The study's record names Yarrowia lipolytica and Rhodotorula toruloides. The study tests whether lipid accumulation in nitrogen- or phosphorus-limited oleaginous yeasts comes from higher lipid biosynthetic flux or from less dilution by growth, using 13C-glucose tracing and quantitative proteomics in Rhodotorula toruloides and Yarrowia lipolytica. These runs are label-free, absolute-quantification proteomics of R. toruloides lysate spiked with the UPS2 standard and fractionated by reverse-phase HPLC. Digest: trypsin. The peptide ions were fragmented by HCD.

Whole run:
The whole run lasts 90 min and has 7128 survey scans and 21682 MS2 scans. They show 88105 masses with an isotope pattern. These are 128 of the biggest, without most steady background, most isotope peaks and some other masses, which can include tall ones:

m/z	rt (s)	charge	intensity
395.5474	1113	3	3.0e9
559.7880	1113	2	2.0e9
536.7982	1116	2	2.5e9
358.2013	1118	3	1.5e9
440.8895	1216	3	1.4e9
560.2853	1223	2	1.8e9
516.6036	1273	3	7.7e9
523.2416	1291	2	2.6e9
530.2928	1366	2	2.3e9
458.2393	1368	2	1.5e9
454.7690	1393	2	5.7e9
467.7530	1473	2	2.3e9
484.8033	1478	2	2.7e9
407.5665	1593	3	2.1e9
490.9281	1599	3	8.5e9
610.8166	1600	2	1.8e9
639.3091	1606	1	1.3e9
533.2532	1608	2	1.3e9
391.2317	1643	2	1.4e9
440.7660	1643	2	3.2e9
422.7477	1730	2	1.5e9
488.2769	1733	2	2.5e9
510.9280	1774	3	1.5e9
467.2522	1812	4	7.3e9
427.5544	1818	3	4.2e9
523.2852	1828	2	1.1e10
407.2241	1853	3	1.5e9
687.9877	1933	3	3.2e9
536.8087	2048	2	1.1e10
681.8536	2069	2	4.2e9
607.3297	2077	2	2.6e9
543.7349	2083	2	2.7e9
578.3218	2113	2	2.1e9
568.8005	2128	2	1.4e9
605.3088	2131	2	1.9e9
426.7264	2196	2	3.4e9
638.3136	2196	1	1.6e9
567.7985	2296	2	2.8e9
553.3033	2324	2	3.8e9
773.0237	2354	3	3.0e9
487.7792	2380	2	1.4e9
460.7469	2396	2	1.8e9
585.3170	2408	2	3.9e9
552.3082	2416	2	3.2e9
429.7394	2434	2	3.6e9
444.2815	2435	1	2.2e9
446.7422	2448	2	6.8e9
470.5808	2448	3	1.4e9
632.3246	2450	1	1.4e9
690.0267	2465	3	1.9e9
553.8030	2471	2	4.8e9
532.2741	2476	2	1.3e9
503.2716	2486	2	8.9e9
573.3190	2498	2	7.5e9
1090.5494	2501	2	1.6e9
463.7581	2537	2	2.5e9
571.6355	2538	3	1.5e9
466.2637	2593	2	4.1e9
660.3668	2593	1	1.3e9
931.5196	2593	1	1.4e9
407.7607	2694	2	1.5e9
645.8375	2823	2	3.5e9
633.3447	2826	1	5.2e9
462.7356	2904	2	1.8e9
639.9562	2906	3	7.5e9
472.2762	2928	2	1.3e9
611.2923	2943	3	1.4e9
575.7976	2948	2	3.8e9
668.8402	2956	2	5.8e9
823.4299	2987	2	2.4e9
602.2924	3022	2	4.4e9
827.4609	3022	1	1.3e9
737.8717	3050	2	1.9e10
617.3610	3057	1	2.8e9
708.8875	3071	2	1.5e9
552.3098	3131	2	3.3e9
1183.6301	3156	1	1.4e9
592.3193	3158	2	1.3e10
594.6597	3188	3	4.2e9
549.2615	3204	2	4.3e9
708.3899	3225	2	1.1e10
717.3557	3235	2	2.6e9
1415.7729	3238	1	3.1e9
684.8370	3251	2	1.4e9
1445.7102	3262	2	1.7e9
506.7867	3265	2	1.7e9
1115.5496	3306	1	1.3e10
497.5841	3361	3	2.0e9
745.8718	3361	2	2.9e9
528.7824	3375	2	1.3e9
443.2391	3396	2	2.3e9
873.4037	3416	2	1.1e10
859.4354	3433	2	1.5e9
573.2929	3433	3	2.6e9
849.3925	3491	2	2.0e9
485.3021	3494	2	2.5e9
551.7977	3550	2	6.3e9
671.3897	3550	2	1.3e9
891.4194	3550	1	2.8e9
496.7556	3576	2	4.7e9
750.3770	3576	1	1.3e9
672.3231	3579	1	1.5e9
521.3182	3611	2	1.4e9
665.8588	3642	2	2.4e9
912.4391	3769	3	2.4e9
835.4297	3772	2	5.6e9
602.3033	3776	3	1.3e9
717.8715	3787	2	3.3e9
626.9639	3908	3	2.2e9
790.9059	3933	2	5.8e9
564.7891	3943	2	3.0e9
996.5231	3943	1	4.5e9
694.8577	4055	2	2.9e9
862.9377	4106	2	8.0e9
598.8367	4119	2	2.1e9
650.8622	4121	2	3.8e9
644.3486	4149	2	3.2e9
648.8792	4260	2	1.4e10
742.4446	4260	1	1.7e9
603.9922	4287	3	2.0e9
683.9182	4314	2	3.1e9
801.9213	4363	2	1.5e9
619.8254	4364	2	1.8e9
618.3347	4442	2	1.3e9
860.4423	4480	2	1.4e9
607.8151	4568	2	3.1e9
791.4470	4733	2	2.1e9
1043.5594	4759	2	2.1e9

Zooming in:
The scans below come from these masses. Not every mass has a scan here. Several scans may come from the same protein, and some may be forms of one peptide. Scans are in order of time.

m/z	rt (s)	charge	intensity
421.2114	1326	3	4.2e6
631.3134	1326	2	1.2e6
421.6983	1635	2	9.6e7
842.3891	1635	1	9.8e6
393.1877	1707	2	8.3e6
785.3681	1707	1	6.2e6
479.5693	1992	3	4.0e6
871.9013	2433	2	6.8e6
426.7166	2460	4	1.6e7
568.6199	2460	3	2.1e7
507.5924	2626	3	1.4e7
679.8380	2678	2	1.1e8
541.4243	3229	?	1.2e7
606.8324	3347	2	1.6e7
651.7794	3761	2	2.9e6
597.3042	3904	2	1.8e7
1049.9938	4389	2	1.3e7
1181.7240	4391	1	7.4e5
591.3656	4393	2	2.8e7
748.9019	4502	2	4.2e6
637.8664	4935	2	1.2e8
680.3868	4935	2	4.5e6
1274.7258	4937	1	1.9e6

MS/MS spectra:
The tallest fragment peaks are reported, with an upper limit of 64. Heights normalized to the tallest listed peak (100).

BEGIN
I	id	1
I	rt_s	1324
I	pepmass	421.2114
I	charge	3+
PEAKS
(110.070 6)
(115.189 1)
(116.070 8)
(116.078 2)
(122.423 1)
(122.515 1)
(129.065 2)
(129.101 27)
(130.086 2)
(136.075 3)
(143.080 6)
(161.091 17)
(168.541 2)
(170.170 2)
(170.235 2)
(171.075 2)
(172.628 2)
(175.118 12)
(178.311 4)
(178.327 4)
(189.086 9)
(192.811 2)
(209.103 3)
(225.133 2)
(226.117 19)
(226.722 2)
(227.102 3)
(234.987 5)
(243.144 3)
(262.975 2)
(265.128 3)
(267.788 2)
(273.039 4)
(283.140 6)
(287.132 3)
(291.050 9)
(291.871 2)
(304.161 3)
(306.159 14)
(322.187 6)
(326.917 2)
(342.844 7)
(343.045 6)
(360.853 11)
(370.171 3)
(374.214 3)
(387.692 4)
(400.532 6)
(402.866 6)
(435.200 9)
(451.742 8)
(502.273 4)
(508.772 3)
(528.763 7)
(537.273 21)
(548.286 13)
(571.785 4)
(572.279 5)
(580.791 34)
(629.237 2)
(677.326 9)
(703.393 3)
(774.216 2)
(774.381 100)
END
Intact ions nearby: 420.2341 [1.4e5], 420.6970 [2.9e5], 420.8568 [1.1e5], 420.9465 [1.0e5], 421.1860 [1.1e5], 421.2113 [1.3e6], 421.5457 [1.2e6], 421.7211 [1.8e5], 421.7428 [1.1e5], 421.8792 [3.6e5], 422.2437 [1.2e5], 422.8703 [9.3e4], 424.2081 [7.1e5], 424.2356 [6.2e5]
Candidate: TSGNKPELMER, secure, 99%
Source protein: ATP-dependent DNA helicase II subunit 1 (FGENESH: predicted gene_2.14, A0A0K3C5L7)
Identified fragments:
a2	161.09
b2-H2O	171.08
y1	175.12
b2	189.09
y3-H2O(2+)	209.10
PE internal	227.10
NK internal	243.14
y2-NH3	287.13
y2	304.16
y6(2+)	387.69
y3	435.20
y7(2+)	451.74
y9-NH3(2+)	528.76
y9(2+)	537.27
y4	548.29
y10-H2O(2+)	571.79
y10-NH3(2+)	572.28
y10(2+)	580.79
y5	677.33
y6	774.38

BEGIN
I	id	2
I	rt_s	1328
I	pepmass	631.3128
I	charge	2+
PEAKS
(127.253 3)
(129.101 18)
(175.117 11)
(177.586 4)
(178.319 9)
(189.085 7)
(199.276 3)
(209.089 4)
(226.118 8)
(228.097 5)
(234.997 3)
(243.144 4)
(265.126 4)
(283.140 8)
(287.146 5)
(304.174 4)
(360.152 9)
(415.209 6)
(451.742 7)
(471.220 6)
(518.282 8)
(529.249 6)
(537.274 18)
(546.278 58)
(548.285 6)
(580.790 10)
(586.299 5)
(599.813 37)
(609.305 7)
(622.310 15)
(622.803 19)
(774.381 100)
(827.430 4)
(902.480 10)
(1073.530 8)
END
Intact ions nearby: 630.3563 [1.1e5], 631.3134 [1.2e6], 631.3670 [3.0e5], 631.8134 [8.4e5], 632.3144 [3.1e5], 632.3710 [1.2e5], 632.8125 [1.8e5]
Same neutral mass as scan 1, at another charge and at about the same time. The peaks in common include that scan's b2, y1, y4, y6, y7(2+), y9(2+) and y10(2+).
Candidate: TSGNKPELMER, secure, 99%
Source protein: ATP-dependent DNA helicase II subunit 1 (FGENESH: predicted gene_2.14, A0A0K3C5L7)
Identified fragments:
y1	175.12
b2	189.09
b3-H2O	228.10
NK internal	243.14
b4	360.15
y7(2+)	451.74
b5-NH3	471.22
y9(2+)	537.27
y4	548.29
y10(2+)	580.79
precursor-H2O(2+)	622.31
precursor-NH3(2+)	622.80
y6	774.38
b8	827.43
y7	902.48
y9	1073.53

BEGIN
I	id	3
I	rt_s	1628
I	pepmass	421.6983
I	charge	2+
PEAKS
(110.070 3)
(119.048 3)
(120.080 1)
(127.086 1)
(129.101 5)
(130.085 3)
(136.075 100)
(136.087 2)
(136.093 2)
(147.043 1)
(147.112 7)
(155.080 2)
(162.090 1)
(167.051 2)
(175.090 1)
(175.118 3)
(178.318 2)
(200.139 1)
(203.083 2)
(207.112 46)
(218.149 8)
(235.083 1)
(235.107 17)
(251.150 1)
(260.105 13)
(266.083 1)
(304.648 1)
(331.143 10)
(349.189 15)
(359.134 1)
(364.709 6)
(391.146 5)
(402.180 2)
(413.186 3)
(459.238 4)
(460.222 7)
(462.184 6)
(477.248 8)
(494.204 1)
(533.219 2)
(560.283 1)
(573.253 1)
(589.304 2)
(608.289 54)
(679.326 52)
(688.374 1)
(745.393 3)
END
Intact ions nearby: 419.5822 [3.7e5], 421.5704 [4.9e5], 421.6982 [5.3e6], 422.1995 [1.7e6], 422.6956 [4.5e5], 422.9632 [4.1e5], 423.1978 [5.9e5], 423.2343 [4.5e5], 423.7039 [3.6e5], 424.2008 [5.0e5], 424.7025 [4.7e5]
Candidate: YAMQMAK, secure, 99%
Source protein: CDP-diacylglycerol--inositol 3-phosphatidyltransferase (FGENESH: predicted gene_7.23, A0A0K3CGT7)
Identified fragments:
y1-H2O	129.10
y1-NH3	130.09
Imm-Y	136.08
y1	147.11
AM-CO internal	175.09
y2-H2O	200.14
AM internal	203.08
a2	207.11
y2	218.15
b2	235.11
MQ internal	260.11
y5(2+)	304.65
AMQ internal	331.14
y3	349.19
MQM internal	391.15
precursor-NH3(2+)	413.19
y4-H2O	459.24
y4-NH3	460.22
AMQM internal	462.18
y4	477.25
b4	494.20
y5	608.29
y6	679.33

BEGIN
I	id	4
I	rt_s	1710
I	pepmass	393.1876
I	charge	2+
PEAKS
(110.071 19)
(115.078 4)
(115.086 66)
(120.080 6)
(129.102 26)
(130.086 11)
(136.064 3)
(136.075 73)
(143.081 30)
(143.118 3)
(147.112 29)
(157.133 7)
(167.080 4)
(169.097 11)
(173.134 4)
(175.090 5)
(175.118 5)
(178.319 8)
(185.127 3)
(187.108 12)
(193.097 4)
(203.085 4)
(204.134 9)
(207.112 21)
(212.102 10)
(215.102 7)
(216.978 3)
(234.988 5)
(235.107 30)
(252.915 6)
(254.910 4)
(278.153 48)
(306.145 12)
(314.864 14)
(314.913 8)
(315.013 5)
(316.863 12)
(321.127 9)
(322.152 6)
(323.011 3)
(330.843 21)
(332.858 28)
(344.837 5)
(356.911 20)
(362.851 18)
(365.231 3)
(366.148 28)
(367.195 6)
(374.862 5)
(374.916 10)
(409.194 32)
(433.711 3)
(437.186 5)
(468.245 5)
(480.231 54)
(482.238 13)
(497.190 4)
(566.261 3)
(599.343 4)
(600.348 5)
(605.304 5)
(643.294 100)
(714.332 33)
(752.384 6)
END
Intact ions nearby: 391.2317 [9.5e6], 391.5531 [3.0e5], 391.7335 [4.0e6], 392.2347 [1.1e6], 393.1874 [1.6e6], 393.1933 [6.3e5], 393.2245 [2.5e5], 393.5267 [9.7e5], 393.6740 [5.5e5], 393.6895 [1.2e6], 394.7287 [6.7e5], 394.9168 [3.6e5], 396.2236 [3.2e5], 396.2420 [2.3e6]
Candidate: AAYAMMK, secure, 99%
Source protein: ATP-dependent DNA helicase II subunit 1 (FGENESH: predicted gene_2.14, A0A0K3C5L7)
Identified fragments:
a2	115.09
y1-H2O	129.10
y1-NH3	130.09
Imm-Y	136.08
b2	143.08
y1	147.11
AM-CO internal	175.09
AM internal	203.09
AY-CO internal	207.11
AY internal	235.11
y2	278.15
b3	306.15
y5(2+)	322.15
YAM internal	366.15
y3	409.19
AYAM internal	437.19
y4	480.23
YAMM internal	497.19
y5	643.29
y6	714.33

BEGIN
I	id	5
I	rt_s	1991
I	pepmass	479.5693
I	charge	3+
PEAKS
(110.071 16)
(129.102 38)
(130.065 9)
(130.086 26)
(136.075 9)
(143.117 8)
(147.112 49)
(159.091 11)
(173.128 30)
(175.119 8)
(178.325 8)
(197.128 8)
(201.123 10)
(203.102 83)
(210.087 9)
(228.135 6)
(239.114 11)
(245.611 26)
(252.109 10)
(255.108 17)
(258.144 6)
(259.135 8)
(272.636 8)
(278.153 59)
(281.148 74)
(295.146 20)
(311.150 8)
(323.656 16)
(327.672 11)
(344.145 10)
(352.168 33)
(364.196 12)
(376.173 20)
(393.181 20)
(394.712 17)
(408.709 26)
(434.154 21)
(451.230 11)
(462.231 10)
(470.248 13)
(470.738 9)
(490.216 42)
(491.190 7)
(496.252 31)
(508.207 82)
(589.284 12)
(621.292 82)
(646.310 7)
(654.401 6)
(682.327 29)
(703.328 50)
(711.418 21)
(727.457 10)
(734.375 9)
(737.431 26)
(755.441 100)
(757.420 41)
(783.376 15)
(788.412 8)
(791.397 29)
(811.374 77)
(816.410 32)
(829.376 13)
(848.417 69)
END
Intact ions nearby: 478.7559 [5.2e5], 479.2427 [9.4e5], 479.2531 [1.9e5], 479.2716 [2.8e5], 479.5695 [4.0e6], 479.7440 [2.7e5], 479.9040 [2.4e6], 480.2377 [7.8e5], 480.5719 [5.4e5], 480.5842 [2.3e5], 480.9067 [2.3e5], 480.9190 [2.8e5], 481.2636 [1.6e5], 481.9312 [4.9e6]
Candidate: THHNVGGLLDDMK, secure, 99%
Source protein: GMP synthase [glutamine-hydrolyzing] (AAT19DRAFT_15756, A0A2T0A4T3)
Identified fragments:
Imm-H	110.07
y1-H2O	129.10
y1-NH3	130.09
y1	147.11
GGL internal	228.14
b2	239.11
b4(2+)	245.61
HN internal	252.11
y2	278.15
b5(2+)	295.15
y5(2+)	311.15
b6(2+)	323.66
LDD internal	344.15
b7(2+)	352.17
b3	376.17
y3	393.18
b8(2+)	408.71
b4	490.22
y4	508.21
b5	589.28
y5	621.29
b6	646.31
b7	703.33
y6	734.38
a8	788.41
y7	791.40
b8	816.41
y8	848.42

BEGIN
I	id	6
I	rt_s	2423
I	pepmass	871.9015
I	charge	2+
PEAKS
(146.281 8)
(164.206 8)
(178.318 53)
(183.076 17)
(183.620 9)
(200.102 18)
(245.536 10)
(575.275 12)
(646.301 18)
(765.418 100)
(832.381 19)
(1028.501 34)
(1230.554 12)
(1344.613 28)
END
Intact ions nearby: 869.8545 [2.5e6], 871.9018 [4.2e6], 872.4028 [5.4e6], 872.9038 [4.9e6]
Candidate: AQAQNDSPVWADSEPK, probable, 90%
Source protein: BY PROTMAP: gi|472581858|gb|EMS19573.1| cytochrome b mrna processing protein, CBP4 [Rhodosporidium toruloides NP11] gi|647402597|emb|CDR48830.1| RHTO0S20e02300g1_1 [Rhodosporidium toruloides] (FGENESH: predicted gene_15.98, A0A0K3CUK6)
Identified fragments:
b2-NH3	183.08
b2	200.10
y6	646.30
y7	832.38
y9	1028.50
y11	1230.55
y12	1344.61

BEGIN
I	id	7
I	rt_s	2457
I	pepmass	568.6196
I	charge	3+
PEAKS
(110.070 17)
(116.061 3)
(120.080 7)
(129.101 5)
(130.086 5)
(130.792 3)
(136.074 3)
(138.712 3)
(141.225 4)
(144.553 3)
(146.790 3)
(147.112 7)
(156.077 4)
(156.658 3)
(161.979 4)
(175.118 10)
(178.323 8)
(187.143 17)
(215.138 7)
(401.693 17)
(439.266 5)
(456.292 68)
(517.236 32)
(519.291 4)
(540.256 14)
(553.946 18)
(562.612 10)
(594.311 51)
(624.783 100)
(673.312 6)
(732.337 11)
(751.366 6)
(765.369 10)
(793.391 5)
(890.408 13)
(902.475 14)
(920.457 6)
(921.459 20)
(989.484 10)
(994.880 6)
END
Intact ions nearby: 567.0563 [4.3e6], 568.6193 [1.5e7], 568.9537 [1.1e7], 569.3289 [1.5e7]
Candidate: TSGRDERPSFDPLAR, probable, 90%
Source protein: DUF7729 domain-containing protein (FGENESH: predicted gene_12.157, A0A0K3CSH2)
Identified fragments:
Imm-F	120.08
y1	175.12
b7(2+)	401.69
y4-NH3	439.27
y4	456.29
b5	517.24
precursor-H2O(3+)	562.61
y10(2+)	594.31
b11(2+)	624.78
b12(2+)	673.31
b14(2+)	765.37
y14-NH3(2+)	793.39
y8	902.48

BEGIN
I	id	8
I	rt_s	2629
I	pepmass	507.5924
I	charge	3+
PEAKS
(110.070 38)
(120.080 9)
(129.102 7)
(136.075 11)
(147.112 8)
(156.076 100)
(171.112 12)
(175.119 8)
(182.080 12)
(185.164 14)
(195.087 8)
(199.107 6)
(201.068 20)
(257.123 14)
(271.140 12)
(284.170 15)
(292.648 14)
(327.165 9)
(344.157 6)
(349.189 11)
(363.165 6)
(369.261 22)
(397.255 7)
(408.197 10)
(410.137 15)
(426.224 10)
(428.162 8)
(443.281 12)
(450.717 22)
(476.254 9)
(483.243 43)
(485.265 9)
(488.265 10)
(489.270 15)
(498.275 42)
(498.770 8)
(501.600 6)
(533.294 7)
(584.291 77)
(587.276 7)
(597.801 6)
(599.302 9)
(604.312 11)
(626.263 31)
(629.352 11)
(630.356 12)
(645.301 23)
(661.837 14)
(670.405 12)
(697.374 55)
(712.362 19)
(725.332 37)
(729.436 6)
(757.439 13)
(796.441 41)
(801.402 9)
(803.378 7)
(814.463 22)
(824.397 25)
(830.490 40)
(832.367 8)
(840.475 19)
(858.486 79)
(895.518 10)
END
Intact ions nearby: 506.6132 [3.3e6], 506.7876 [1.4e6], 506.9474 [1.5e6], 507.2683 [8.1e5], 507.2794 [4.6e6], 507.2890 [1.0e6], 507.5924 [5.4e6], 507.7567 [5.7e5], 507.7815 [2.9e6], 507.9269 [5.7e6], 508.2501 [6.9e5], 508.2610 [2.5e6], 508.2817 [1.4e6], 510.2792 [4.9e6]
Candidate: not identified

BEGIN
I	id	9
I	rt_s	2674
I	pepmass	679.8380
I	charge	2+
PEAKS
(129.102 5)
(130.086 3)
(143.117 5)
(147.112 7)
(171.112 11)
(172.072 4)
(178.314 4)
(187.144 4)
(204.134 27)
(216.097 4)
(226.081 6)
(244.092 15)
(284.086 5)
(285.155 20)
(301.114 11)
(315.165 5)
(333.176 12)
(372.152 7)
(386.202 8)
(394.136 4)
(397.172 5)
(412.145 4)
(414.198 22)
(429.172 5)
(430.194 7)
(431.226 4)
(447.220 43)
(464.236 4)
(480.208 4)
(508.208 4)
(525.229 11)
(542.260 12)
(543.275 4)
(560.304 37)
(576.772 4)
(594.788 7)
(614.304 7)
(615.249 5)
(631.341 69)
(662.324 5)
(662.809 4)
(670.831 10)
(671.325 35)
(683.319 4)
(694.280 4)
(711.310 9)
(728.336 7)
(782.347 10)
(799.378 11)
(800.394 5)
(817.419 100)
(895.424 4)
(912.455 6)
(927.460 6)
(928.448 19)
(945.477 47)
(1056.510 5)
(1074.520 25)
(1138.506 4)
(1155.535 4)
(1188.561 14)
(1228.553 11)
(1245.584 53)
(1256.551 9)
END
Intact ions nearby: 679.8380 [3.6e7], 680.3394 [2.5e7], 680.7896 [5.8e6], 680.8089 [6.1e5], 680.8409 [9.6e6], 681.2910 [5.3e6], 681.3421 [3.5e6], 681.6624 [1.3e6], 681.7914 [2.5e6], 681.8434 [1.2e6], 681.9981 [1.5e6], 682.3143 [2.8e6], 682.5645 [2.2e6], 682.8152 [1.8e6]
Candidate: IGNEQWALNEGK, secure, 99%
Source protein: Methyltransferase type 11 (AAT19DRAFT_15273, A0A2T0A711)
Identified fragments:
y1-H2O	129.10
y1-NH3	130.09
a2	143.12
y1	147.11
b2	171.11
GN internal	172.07
y2	204.13
NE-CO internal	216.10
NE-H2O internal	226.08
NE internal	244.09
b3	285.16
GNE internal	301.11
y3-H2O	315.17
y3	333.18
NEQ internal	372.15
a4	386.20
b4-NH3	397.17
b4	414.20
GNEQ internal	429.17
y4-NH3	430.19
y4	447.22
y8-H2O(2+)	464.24
b5-NH3	525.23
b5	542.26
y5-NH3	543.28
y5	560.30
y10(2+)	594.79
y6	631.34
precursor-H2O(2+)	670.83
precursor-NH3(2+)	671.33
b6-NH3	711.31
b6	728.34
b7-NH3	782.35
b7	799.38
y7-NH3	800.39
y7	817.42
b8-NH3	895.42
b8	912.46
y8-H2O	927.46
y8-NH3	928.45
y8	945.48
y9-H2O	1056.51
y9	1074.52
b10-NH3	1138.51
b10	1155.54
y10	1188.56
y11-NH3	1228.55
y11	1245.58

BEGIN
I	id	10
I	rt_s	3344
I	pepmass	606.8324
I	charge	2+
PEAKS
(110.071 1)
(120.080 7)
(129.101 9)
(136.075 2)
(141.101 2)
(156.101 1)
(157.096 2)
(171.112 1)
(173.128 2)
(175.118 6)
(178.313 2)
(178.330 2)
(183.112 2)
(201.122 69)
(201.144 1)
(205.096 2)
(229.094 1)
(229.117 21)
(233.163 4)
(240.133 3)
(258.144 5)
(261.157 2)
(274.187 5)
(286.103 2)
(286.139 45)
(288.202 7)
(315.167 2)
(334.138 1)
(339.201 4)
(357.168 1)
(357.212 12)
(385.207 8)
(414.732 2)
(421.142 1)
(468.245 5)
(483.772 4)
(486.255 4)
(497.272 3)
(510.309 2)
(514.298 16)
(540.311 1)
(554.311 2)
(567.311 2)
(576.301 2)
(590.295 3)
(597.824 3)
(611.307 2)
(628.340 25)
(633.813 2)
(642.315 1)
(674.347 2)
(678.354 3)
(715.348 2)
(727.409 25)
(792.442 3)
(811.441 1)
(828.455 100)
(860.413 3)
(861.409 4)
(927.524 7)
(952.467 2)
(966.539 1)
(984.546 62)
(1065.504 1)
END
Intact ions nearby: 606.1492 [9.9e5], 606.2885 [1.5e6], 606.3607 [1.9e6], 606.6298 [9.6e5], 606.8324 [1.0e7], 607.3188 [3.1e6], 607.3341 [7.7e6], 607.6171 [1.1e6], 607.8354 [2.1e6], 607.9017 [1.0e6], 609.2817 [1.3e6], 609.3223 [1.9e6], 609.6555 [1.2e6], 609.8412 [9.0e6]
Candidate: DIGVTVNPELR, secure, 99%
Source protein: ubiquitinyl hydrolase 1 (FGENESH: predicted gene_7.201, A0A0K3CHG9)
Identified fragments:
GV-CO internal	129.10
GV internal	157.10
IG internal	171.11
y1	175.12
a2	201.12
b2	229.12
a3	258.14
b3	286.14
y2	288.20
TVN internal	315.17
a4	357.21
b4	385.21
y7(2+)	414.73
b5-H2O	468.25
y9-H2O(2+)	483.77
b5	486.26
y4-NH3	497.27
y4	514.30
y10-H2O(2+)	540.31
b6-H2O	567.31
precursor-H2O(2+)	597.82
y5	628.34
y6	727.41
y7	828.46
y8	927.52
y9-H2O	966.54
y9	984.55

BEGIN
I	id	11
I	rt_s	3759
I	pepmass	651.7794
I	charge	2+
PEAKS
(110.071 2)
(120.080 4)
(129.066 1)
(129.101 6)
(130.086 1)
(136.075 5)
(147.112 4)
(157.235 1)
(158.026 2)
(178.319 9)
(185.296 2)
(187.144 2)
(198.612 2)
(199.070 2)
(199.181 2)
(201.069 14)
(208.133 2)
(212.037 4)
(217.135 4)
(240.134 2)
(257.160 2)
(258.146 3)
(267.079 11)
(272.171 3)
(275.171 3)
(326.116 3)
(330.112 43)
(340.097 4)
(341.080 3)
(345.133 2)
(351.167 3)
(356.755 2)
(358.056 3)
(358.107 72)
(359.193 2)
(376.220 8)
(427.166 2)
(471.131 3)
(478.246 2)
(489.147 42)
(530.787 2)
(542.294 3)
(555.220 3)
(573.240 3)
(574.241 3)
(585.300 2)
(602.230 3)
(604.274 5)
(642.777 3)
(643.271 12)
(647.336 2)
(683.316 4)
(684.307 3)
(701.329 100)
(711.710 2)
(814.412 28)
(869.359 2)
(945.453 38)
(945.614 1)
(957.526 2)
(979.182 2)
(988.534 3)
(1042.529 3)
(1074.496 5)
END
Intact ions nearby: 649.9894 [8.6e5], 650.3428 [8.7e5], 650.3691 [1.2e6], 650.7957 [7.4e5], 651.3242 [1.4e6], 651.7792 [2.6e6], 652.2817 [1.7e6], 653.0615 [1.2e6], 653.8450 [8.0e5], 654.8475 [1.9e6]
Candidate: C[+125.0477]EMLPC[+125.0477]TQK, secure, 99%
Source protein: GMP synthase [glutamine-hydrolyzing] (AAT19DRAFT_15756, A0A2T0A4T3)
Identified fragments:
y1-H2O	129.10
y1-NH3	130.09
y1	147.11
a1	201.07
y2-H2O	257.16
y2-NH3	258.15
y2	275.17
PC[+125.0477] internal	326.12
a2	330.11
b2-H2O	340.10
y5(2+)	351.17
b2	358.11
y3-NH3	359.19
y3	376.22
PC[+125.0477]T internal	427.17
b3-H2O	471.13
b3	489.15
PC[+125.0477]TQ internal	555.22
b4	602.23
y4	604.27
precursor-H2O(2+)	642.78
precursor-NH3(2+)	643.27
y5-H2O	683.32
y5-NH3	684.31
y5	701.33
y6	814.41
y7	945.45
y8	1074.50

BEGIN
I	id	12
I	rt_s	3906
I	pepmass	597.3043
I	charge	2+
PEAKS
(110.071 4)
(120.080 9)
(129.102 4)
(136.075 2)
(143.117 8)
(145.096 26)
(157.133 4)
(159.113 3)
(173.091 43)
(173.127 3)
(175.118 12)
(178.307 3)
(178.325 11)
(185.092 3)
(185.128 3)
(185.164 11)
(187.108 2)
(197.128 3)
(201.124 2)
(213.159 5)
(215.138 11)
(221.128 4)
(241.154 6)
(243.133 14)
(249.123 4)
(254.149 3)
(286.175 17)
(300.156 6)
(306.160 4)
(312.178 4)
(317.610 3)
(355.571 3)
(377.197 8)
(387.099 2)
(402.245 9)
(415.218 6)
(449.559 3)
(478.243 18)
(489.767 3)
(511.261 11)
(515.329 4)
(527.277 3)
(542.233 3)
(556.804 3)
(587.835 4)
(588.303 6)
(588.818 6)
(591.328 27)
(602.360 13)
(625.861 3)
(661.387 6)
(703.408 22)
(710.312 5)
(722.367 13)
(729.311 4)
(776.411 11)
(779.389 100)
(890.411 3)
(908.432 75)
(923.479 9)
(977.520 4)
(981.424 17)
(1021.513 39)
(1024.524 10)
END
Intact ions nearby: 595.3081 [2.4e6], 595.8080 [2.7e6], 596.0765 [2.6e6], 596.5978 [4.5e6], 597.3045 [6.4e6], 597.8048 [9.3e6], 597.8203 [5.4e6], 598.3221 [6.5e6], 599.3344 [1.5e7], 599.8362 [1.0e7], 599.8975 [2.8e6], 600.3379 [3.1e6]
Candidate: TALEGMITAMR, secure, 99%
Source protein: ATP-dependent DNA helicase II subunit 1 (FGENESH: predicted gene_2.14, A0A0K3C5L7)
Identified fragments:
a2	145.10
AL-CO internal	157.13
b2	173.09
y1	175.12
AL internal	185.13
IT-H2O internal	197.13
IT internal	215.14
LE internal	243.13
b3	286.18
LEG internal	300.16
y2	306.16
y3	377.20
b4	415.22
y4	478.24
y9(2+)	511.26
precursor-H2O(2+)	588.30
y5	591.33
y6	722.37
y7	779.39
y8	908.43
y9	1021.51

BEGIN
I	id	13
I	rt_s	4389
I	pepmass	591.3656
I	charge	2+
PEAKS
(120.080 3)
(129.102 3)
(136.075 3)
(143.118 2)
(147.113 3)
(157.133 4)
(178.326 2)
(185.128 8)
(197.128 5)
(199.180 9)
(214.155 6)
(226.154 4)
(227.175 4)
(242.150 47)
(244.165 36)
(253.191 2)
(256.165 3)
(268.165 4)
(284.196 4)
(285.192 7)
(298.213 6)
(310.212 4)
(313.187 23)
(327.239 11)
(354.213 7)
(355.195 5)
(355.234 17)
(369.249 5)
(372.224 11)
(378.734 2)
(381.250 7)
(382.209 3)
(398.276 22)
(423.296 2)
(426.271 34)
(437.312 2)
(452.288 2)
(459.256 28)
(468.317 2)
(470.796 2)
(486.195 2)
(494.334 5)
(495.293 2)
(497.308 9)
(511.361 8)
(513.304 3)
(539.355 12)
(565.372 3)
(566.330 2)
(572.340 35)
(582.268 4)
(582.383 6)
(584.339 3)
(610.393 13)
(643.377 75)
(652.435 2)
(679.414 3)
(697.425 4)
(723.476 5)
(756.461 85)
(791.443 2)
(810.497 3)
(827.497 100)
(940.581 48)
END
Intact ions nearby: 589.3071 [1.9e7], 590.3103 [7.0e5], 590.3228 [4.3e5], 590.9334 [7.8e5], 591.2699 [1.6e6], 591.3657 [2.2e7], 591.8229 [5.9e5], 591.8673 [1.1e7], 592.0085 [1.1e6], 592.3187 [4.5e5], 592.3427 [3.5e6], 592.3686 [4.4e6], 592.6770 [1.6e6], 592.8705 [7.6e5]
Candidate: AGILALALSQPK, secure, 99%
Source protein: Methyltransferase type 11 (AAT19DRAFT_15273, A0A2T0A711)
Identified fragments:
y1-H2O	129.10
y1	147.11
LA-CO internal	157.13
LA internal	185.13
IL-CO internal	199.18
a3	214.16
y2-H2O	226.15
IL internal	227.18
b3	242.15
y2	244.17
ALA internal	256.17
GIL internal	284.20
ILA internal	298.21
y6-H2O(2+)	313.19
a4	327.24
y3-H2O	354.21
y3-NH3	355.20
b4	355.23
LALA internal	369.25
y3	372.22
y7(2+)	378.73
a5	398.28
b5	426.27
y4	459.26
y9(2+)	470.80
a6	511.36
b6	539.36
y5	572.34
b7	610.39
y6	643.38
b8	723.48
y7	756.46
y8	827.50
y9	940.58

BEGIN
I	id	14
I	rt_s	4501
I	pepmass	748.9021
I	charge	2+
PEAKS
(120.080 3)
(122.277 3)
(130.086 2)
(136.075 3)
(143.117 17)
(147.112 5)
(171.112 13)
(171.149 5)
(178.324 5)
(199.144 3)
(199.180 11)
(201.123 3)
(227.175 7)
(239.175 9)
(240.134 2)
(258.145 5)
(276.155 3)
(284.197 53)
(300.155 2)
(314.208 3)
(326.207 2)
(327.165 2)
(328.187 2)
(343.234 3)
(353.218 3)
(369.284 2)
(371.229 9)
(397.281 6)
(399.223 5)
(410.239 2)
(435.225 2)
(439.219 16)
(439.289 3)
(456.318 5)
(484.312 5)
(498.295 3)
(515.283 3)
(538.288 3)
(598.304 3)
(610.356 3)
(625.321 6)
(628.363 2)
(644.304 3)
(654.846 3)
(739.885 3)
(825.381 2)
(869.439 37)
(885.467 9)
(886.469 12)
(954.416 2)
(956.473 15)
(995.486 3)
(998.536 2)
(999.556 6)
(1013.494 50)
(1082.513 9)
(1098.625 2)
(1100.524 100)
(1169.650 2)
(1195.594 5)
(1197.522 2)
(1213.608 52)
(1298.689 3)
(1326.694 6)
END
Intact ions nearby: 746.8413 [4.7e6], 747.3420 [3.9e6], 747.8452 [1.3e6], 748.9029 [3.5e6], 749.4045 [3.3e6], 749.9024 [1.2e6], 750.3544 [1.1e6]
Candidate: GIILSGSPFSVYEK, secure, 99%
Source protein: GMP synthase [glutamine-hydrolyzing] (AAT19DRAFT_15756, A0A2T0A4T3)
Identified fragments:
Imm-F	120.08
y1-NH3	130.09
Imm-Y	136.08
a2	143.12
y1	147.11
b2	171.11
II-CO internal	199.18
LS internal	201.12
II internal	227.18
y2-H2O	258.15
y2	276.16
b3	284.20
ILS internal	314.21
a4	369.28
ILSG internal	371.23
b4	397.28
y7(2+)	435.23
y3	439.22
a5	456.32
b5	484.31
y4	538.29
y11-H2O(2+)	598.30
b7-H2O	610.36
y5	625.32
b7	628.36
y12-H2O(2+)	654.85
y7	869.44
y8	956.47
y9-H2O	995.49
y9	1013.49
y10-H2O	1082.51
y10	1100.52
y11-H2O	1195.59
y11	1213.61
y12	1326.69

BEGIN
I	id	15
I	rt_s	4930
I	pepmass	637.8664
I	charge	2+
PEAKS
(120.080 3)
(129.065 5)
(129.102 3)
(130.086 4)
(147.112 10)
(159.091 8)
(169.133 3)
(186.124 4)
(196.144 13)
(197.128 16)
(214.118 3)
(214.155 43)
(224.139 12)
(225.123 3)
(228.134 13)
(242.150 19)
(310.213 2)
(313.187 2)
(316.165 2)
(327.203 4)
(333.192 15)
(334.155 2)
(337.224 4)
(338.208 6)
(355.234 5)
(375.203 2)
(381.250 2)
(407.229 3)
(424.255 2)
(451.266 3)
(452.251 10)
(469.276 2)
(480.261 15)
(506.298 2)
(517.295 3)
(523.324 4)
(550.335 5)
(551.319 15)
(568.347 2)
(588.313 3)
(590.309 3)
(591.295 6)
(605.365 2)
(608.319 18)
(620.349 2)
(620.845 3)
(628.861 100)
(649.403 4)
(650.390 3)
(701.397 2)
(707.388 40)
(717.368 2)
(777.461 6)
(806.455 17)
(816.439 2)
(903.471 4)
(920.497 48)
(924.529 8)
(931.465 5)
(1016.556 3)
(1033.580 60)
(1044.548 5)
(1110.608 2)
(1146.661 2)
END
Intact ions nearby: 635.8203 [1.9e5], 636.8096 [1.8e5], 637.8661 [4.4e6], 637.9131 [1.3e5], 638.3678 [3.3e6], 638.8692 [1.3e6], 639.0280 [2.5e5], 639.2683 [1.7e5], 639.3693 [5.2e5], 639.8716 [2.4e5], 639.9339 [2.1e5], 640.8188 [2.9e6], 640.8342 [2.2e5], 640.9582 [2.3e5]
Candidate: QIINVVQFWK, secure, 99%
Source protein: CDP-diacylglycerol--inositol 3-phosphatidyltransferase (FGENESH: predicted gene_7.23, A0A0K3CGT7)
Identified fragments:
Imm-F	120.08
y1-H2O	129.10
y1-NH3	130.09
y1	147.11
Imm-W	159.09
NV-CO internal	186.12
NV internal	214.12
a2	214.16
b2-H2O	224.14
b2-NH3	225.12
IN internal	228.13
b2	242.15
NVV internal	313.19
y2-NH3	316.17
INV internal	327.20
y2	333.19
FW internal	334.16
b3-H2O	337.22
b3-NH3	338.21
b3	355.23
VQF internal	375.20
b4-H2O	451.27
b4-NH3	452.25
b4	469.28
y3	480.26
y8(2+)	517.30
b5-H2O	550.34
b5-NH3	551.32
b5	568.35
y4-H2O	590.31
y4-NH3	591.30
y4	608.32
precursor-H2O(2+)	628.86
b6-H2O	649.40
b6-NH3	650.39
y5	707.39
b7-H2O	777.46
y6	806.46
y7-NH3	903.47
y7	920.50
b8-H2O	924.53
y8-NH3	1016.56
y8	1033.58
b9-H2O	1110.61
y9	1146.66

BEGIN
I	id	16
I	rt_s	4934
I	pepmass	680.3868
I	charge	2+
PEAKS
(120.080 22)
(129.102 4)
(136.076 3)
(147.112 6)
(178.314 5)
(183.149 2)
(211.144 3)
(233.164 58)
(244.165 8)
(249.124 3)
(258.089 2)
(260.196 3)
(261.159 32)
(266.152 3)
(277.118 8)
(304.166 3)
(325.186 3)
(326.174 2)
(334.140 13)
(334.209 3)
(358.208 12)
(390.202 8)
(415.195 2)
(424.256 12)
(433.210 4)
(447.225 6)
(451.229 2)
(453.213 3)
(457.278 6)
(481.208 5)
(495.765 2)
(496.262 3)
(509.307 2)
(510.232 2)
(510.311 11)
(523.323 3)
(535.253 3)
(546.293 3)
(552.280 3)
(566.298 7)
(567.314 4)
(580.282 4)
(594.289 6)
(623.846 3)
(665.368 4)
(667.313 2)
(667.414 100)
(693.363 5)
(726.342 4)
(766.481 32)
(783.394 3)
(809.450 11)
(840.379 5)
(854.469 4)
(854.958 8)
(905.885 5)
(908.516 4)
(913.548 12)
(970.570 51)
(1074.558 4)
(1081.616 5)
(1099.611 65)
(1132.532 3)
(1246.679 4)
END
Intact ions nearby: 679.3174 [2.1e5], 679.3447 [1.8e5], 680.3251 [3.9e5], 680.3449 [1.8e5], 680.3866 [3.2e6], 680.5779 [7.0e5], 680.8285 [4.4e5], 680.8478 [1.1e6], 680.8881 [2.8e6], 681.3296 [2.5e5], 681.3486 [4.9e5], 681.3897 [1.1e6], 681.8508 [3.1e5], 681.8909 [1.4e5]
Candidate: LFEGFVPIVNPK, secure, 99%
Source protein: ubiquitinyl hydrolase 1 (FGENESH: predicted gene_7.201, A0A0K3CHG9)
Identified fragments:
Imm-F	120.08
y1-H2O	129.10
y1	147.11
PI-CO internal	183.15
PI internal	211.14
a2	233.16
y2	244.17
FE-CO internal	249.12
b2	261.16
FE internal	277.12
GFV internal	304.17
FEG internal	334.14
y6(2+)	334.21
y3	358.21
b3	390.20
PIVN internal	424.26
EGFV internal	433.21
b4	447.23
y4	457.28
FEGF internal	481.21
a5	566.30
b5	594.29
y11(2+)	623.85
a6	665.37
y6	667.41
b6	693.36
y7	766.48
y8	913.55
y9	970.57
y10	1099.61
y11	1246.68

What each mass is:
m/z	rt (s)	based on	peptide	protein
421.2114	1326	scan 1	TSGNKPELMER	ATP-dependent DNA helicase II subunit 1 (A0A0K3C5L7)
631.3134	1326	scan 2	TSGNKPELMER	ATP-dependent DNA helicase II subunit 1 (A0A0K3C5L7)
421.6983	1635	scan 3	YAMQMAK	CDP-diacylglycerol--inositol 3-phosphatidyltransferase (A0A0K3CGT7)
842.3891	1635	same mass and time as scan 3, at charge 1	YAMQMAK	CDP-diacylglycerol--inositol 3-phosphatidyltransferase (A0A0K3CGT7)
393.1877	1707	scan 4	AAYAMMK	ATP-dependent DNA helicase II subunit 1 (A0A0K3C5L7)
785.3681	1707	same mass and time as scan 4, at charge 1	AAYAMMK	ATP-dependent DNA helicase II subunit 1 (A0A0K3C5L7)
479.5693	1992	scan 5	THHNVGGLLDDMK	GMP synthase [glutamine-hydrolyzing] (A0A2T0A4T3)
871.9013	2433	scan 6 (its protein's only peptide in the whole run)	AQAQNDSPVWADSEPK	BY PROTMAP: gi|472581858|gb|EMS19573.1| cytochrome b mrna processing protein, CBP4 [Rhodosporidium toruloides NP11] gi|647402597|emb|CDR48830.1| RHTO0S20e02300g1_1 [Rhodosporidium toruloides] (A0A0K3CUK6) (rests on one peptide)
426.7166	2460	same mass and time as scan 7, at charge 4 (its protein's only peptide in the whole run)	TSGRDERPSFDPLAR	DUF7729 domain-containing protein (A0A0K3CSH2) (rests on one peptide)
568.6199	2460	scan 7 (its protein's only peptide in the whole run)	TSGRDERPSFDPLAR	DUF7729 domain-containing protein (A0A0K3CSH2) (rests on one peptide)
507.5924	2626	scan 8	unlabelled	-
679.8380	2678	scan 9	IGNEQWALNEGK	Methyltransferase type 11 (A0A2T0A711)
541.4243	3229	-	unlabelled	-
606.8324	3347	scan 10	DIGVTVNPELR	ubiquitinyl hydrolase 1 (A0A0K3CHG9)
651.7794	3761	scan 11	C[+125.0477]EMLPC[+125.0477]TQK	GMP synthase [glutamine-hydrolyzing] (A0A2T0A4T3)
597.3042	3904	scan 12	TALEGMITAMR	ATP-dependent DNA helicase II subunit 1 (A0A0K3C5L7)
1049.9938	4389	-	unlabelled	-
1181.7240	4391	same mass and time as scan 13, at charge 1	AGILALALSQPK	Methyltransferase type 11 (A0A2T0A711)
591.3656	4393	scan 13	AGILALALSQPK	Methyltransferase type 11 (A0A2T0A711)
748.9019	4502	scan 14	GIILSGSPFSVYEK	GMP synthase [glutamine-hydrolyzing] (A0A2T0A4T3)
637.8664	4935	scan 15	QIINVVQFWK	CDP-diacylglycerol--inositol 3-phosphatidyltransferase (A0A0K3CGT7)
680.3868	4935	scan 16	LFEGFVPIVNPK	ubiquitinyl hydrolase 1 (A0A0K3CHG9)
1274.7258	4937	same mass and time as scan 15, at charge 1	QIINVVQFWK	CDP-diacylglycerol--inositol 3-phosphatidyltransferase (A0A0K3CGT7)

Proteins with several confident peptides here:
- Scans 1, 2, 4 and 12: 3 peptides of ATP-dependent DNA helicase II subunit 1 (FGENESH: predicted gene_2.14, A0A0K3C5L7). These scans cover residues 91-97, 271-281 and 649-659 of its 706 residues.
- Scans 3 and 15: 2 peptides of CDP-diacylglycerol--inositol 3-phosphatidyltransferase (FGENESH: predicted gene_7.23, A0A0K3CGT7). These scans cover residues 220-229 and 243-249 of its 251 residues.
- Scans 5, 11 and 14: 3 peptides of GMP synthase [glutamine-hydrolyzing] (AAT19DRAFT_15756, A0A2T0A4T3). These scans cover residues 52-60, 70-83 and 391-403 of its 559 residues.
- Scans 9 and 13: 2 peptides of Methyltransferase type 11 (AAT19DRAFT_15273, A0A2T0A711). These scans cover residues 308-319 and 369-380 of its 1344 residues.
- Scans 10 and 16: 2 peptides of ubiquitinyl hydrolase 1 (FGENESH: predicted gene_7.201, A0A0K3CHG9). These scans cover residues 746-756 and 865-876 of its 1279 residues.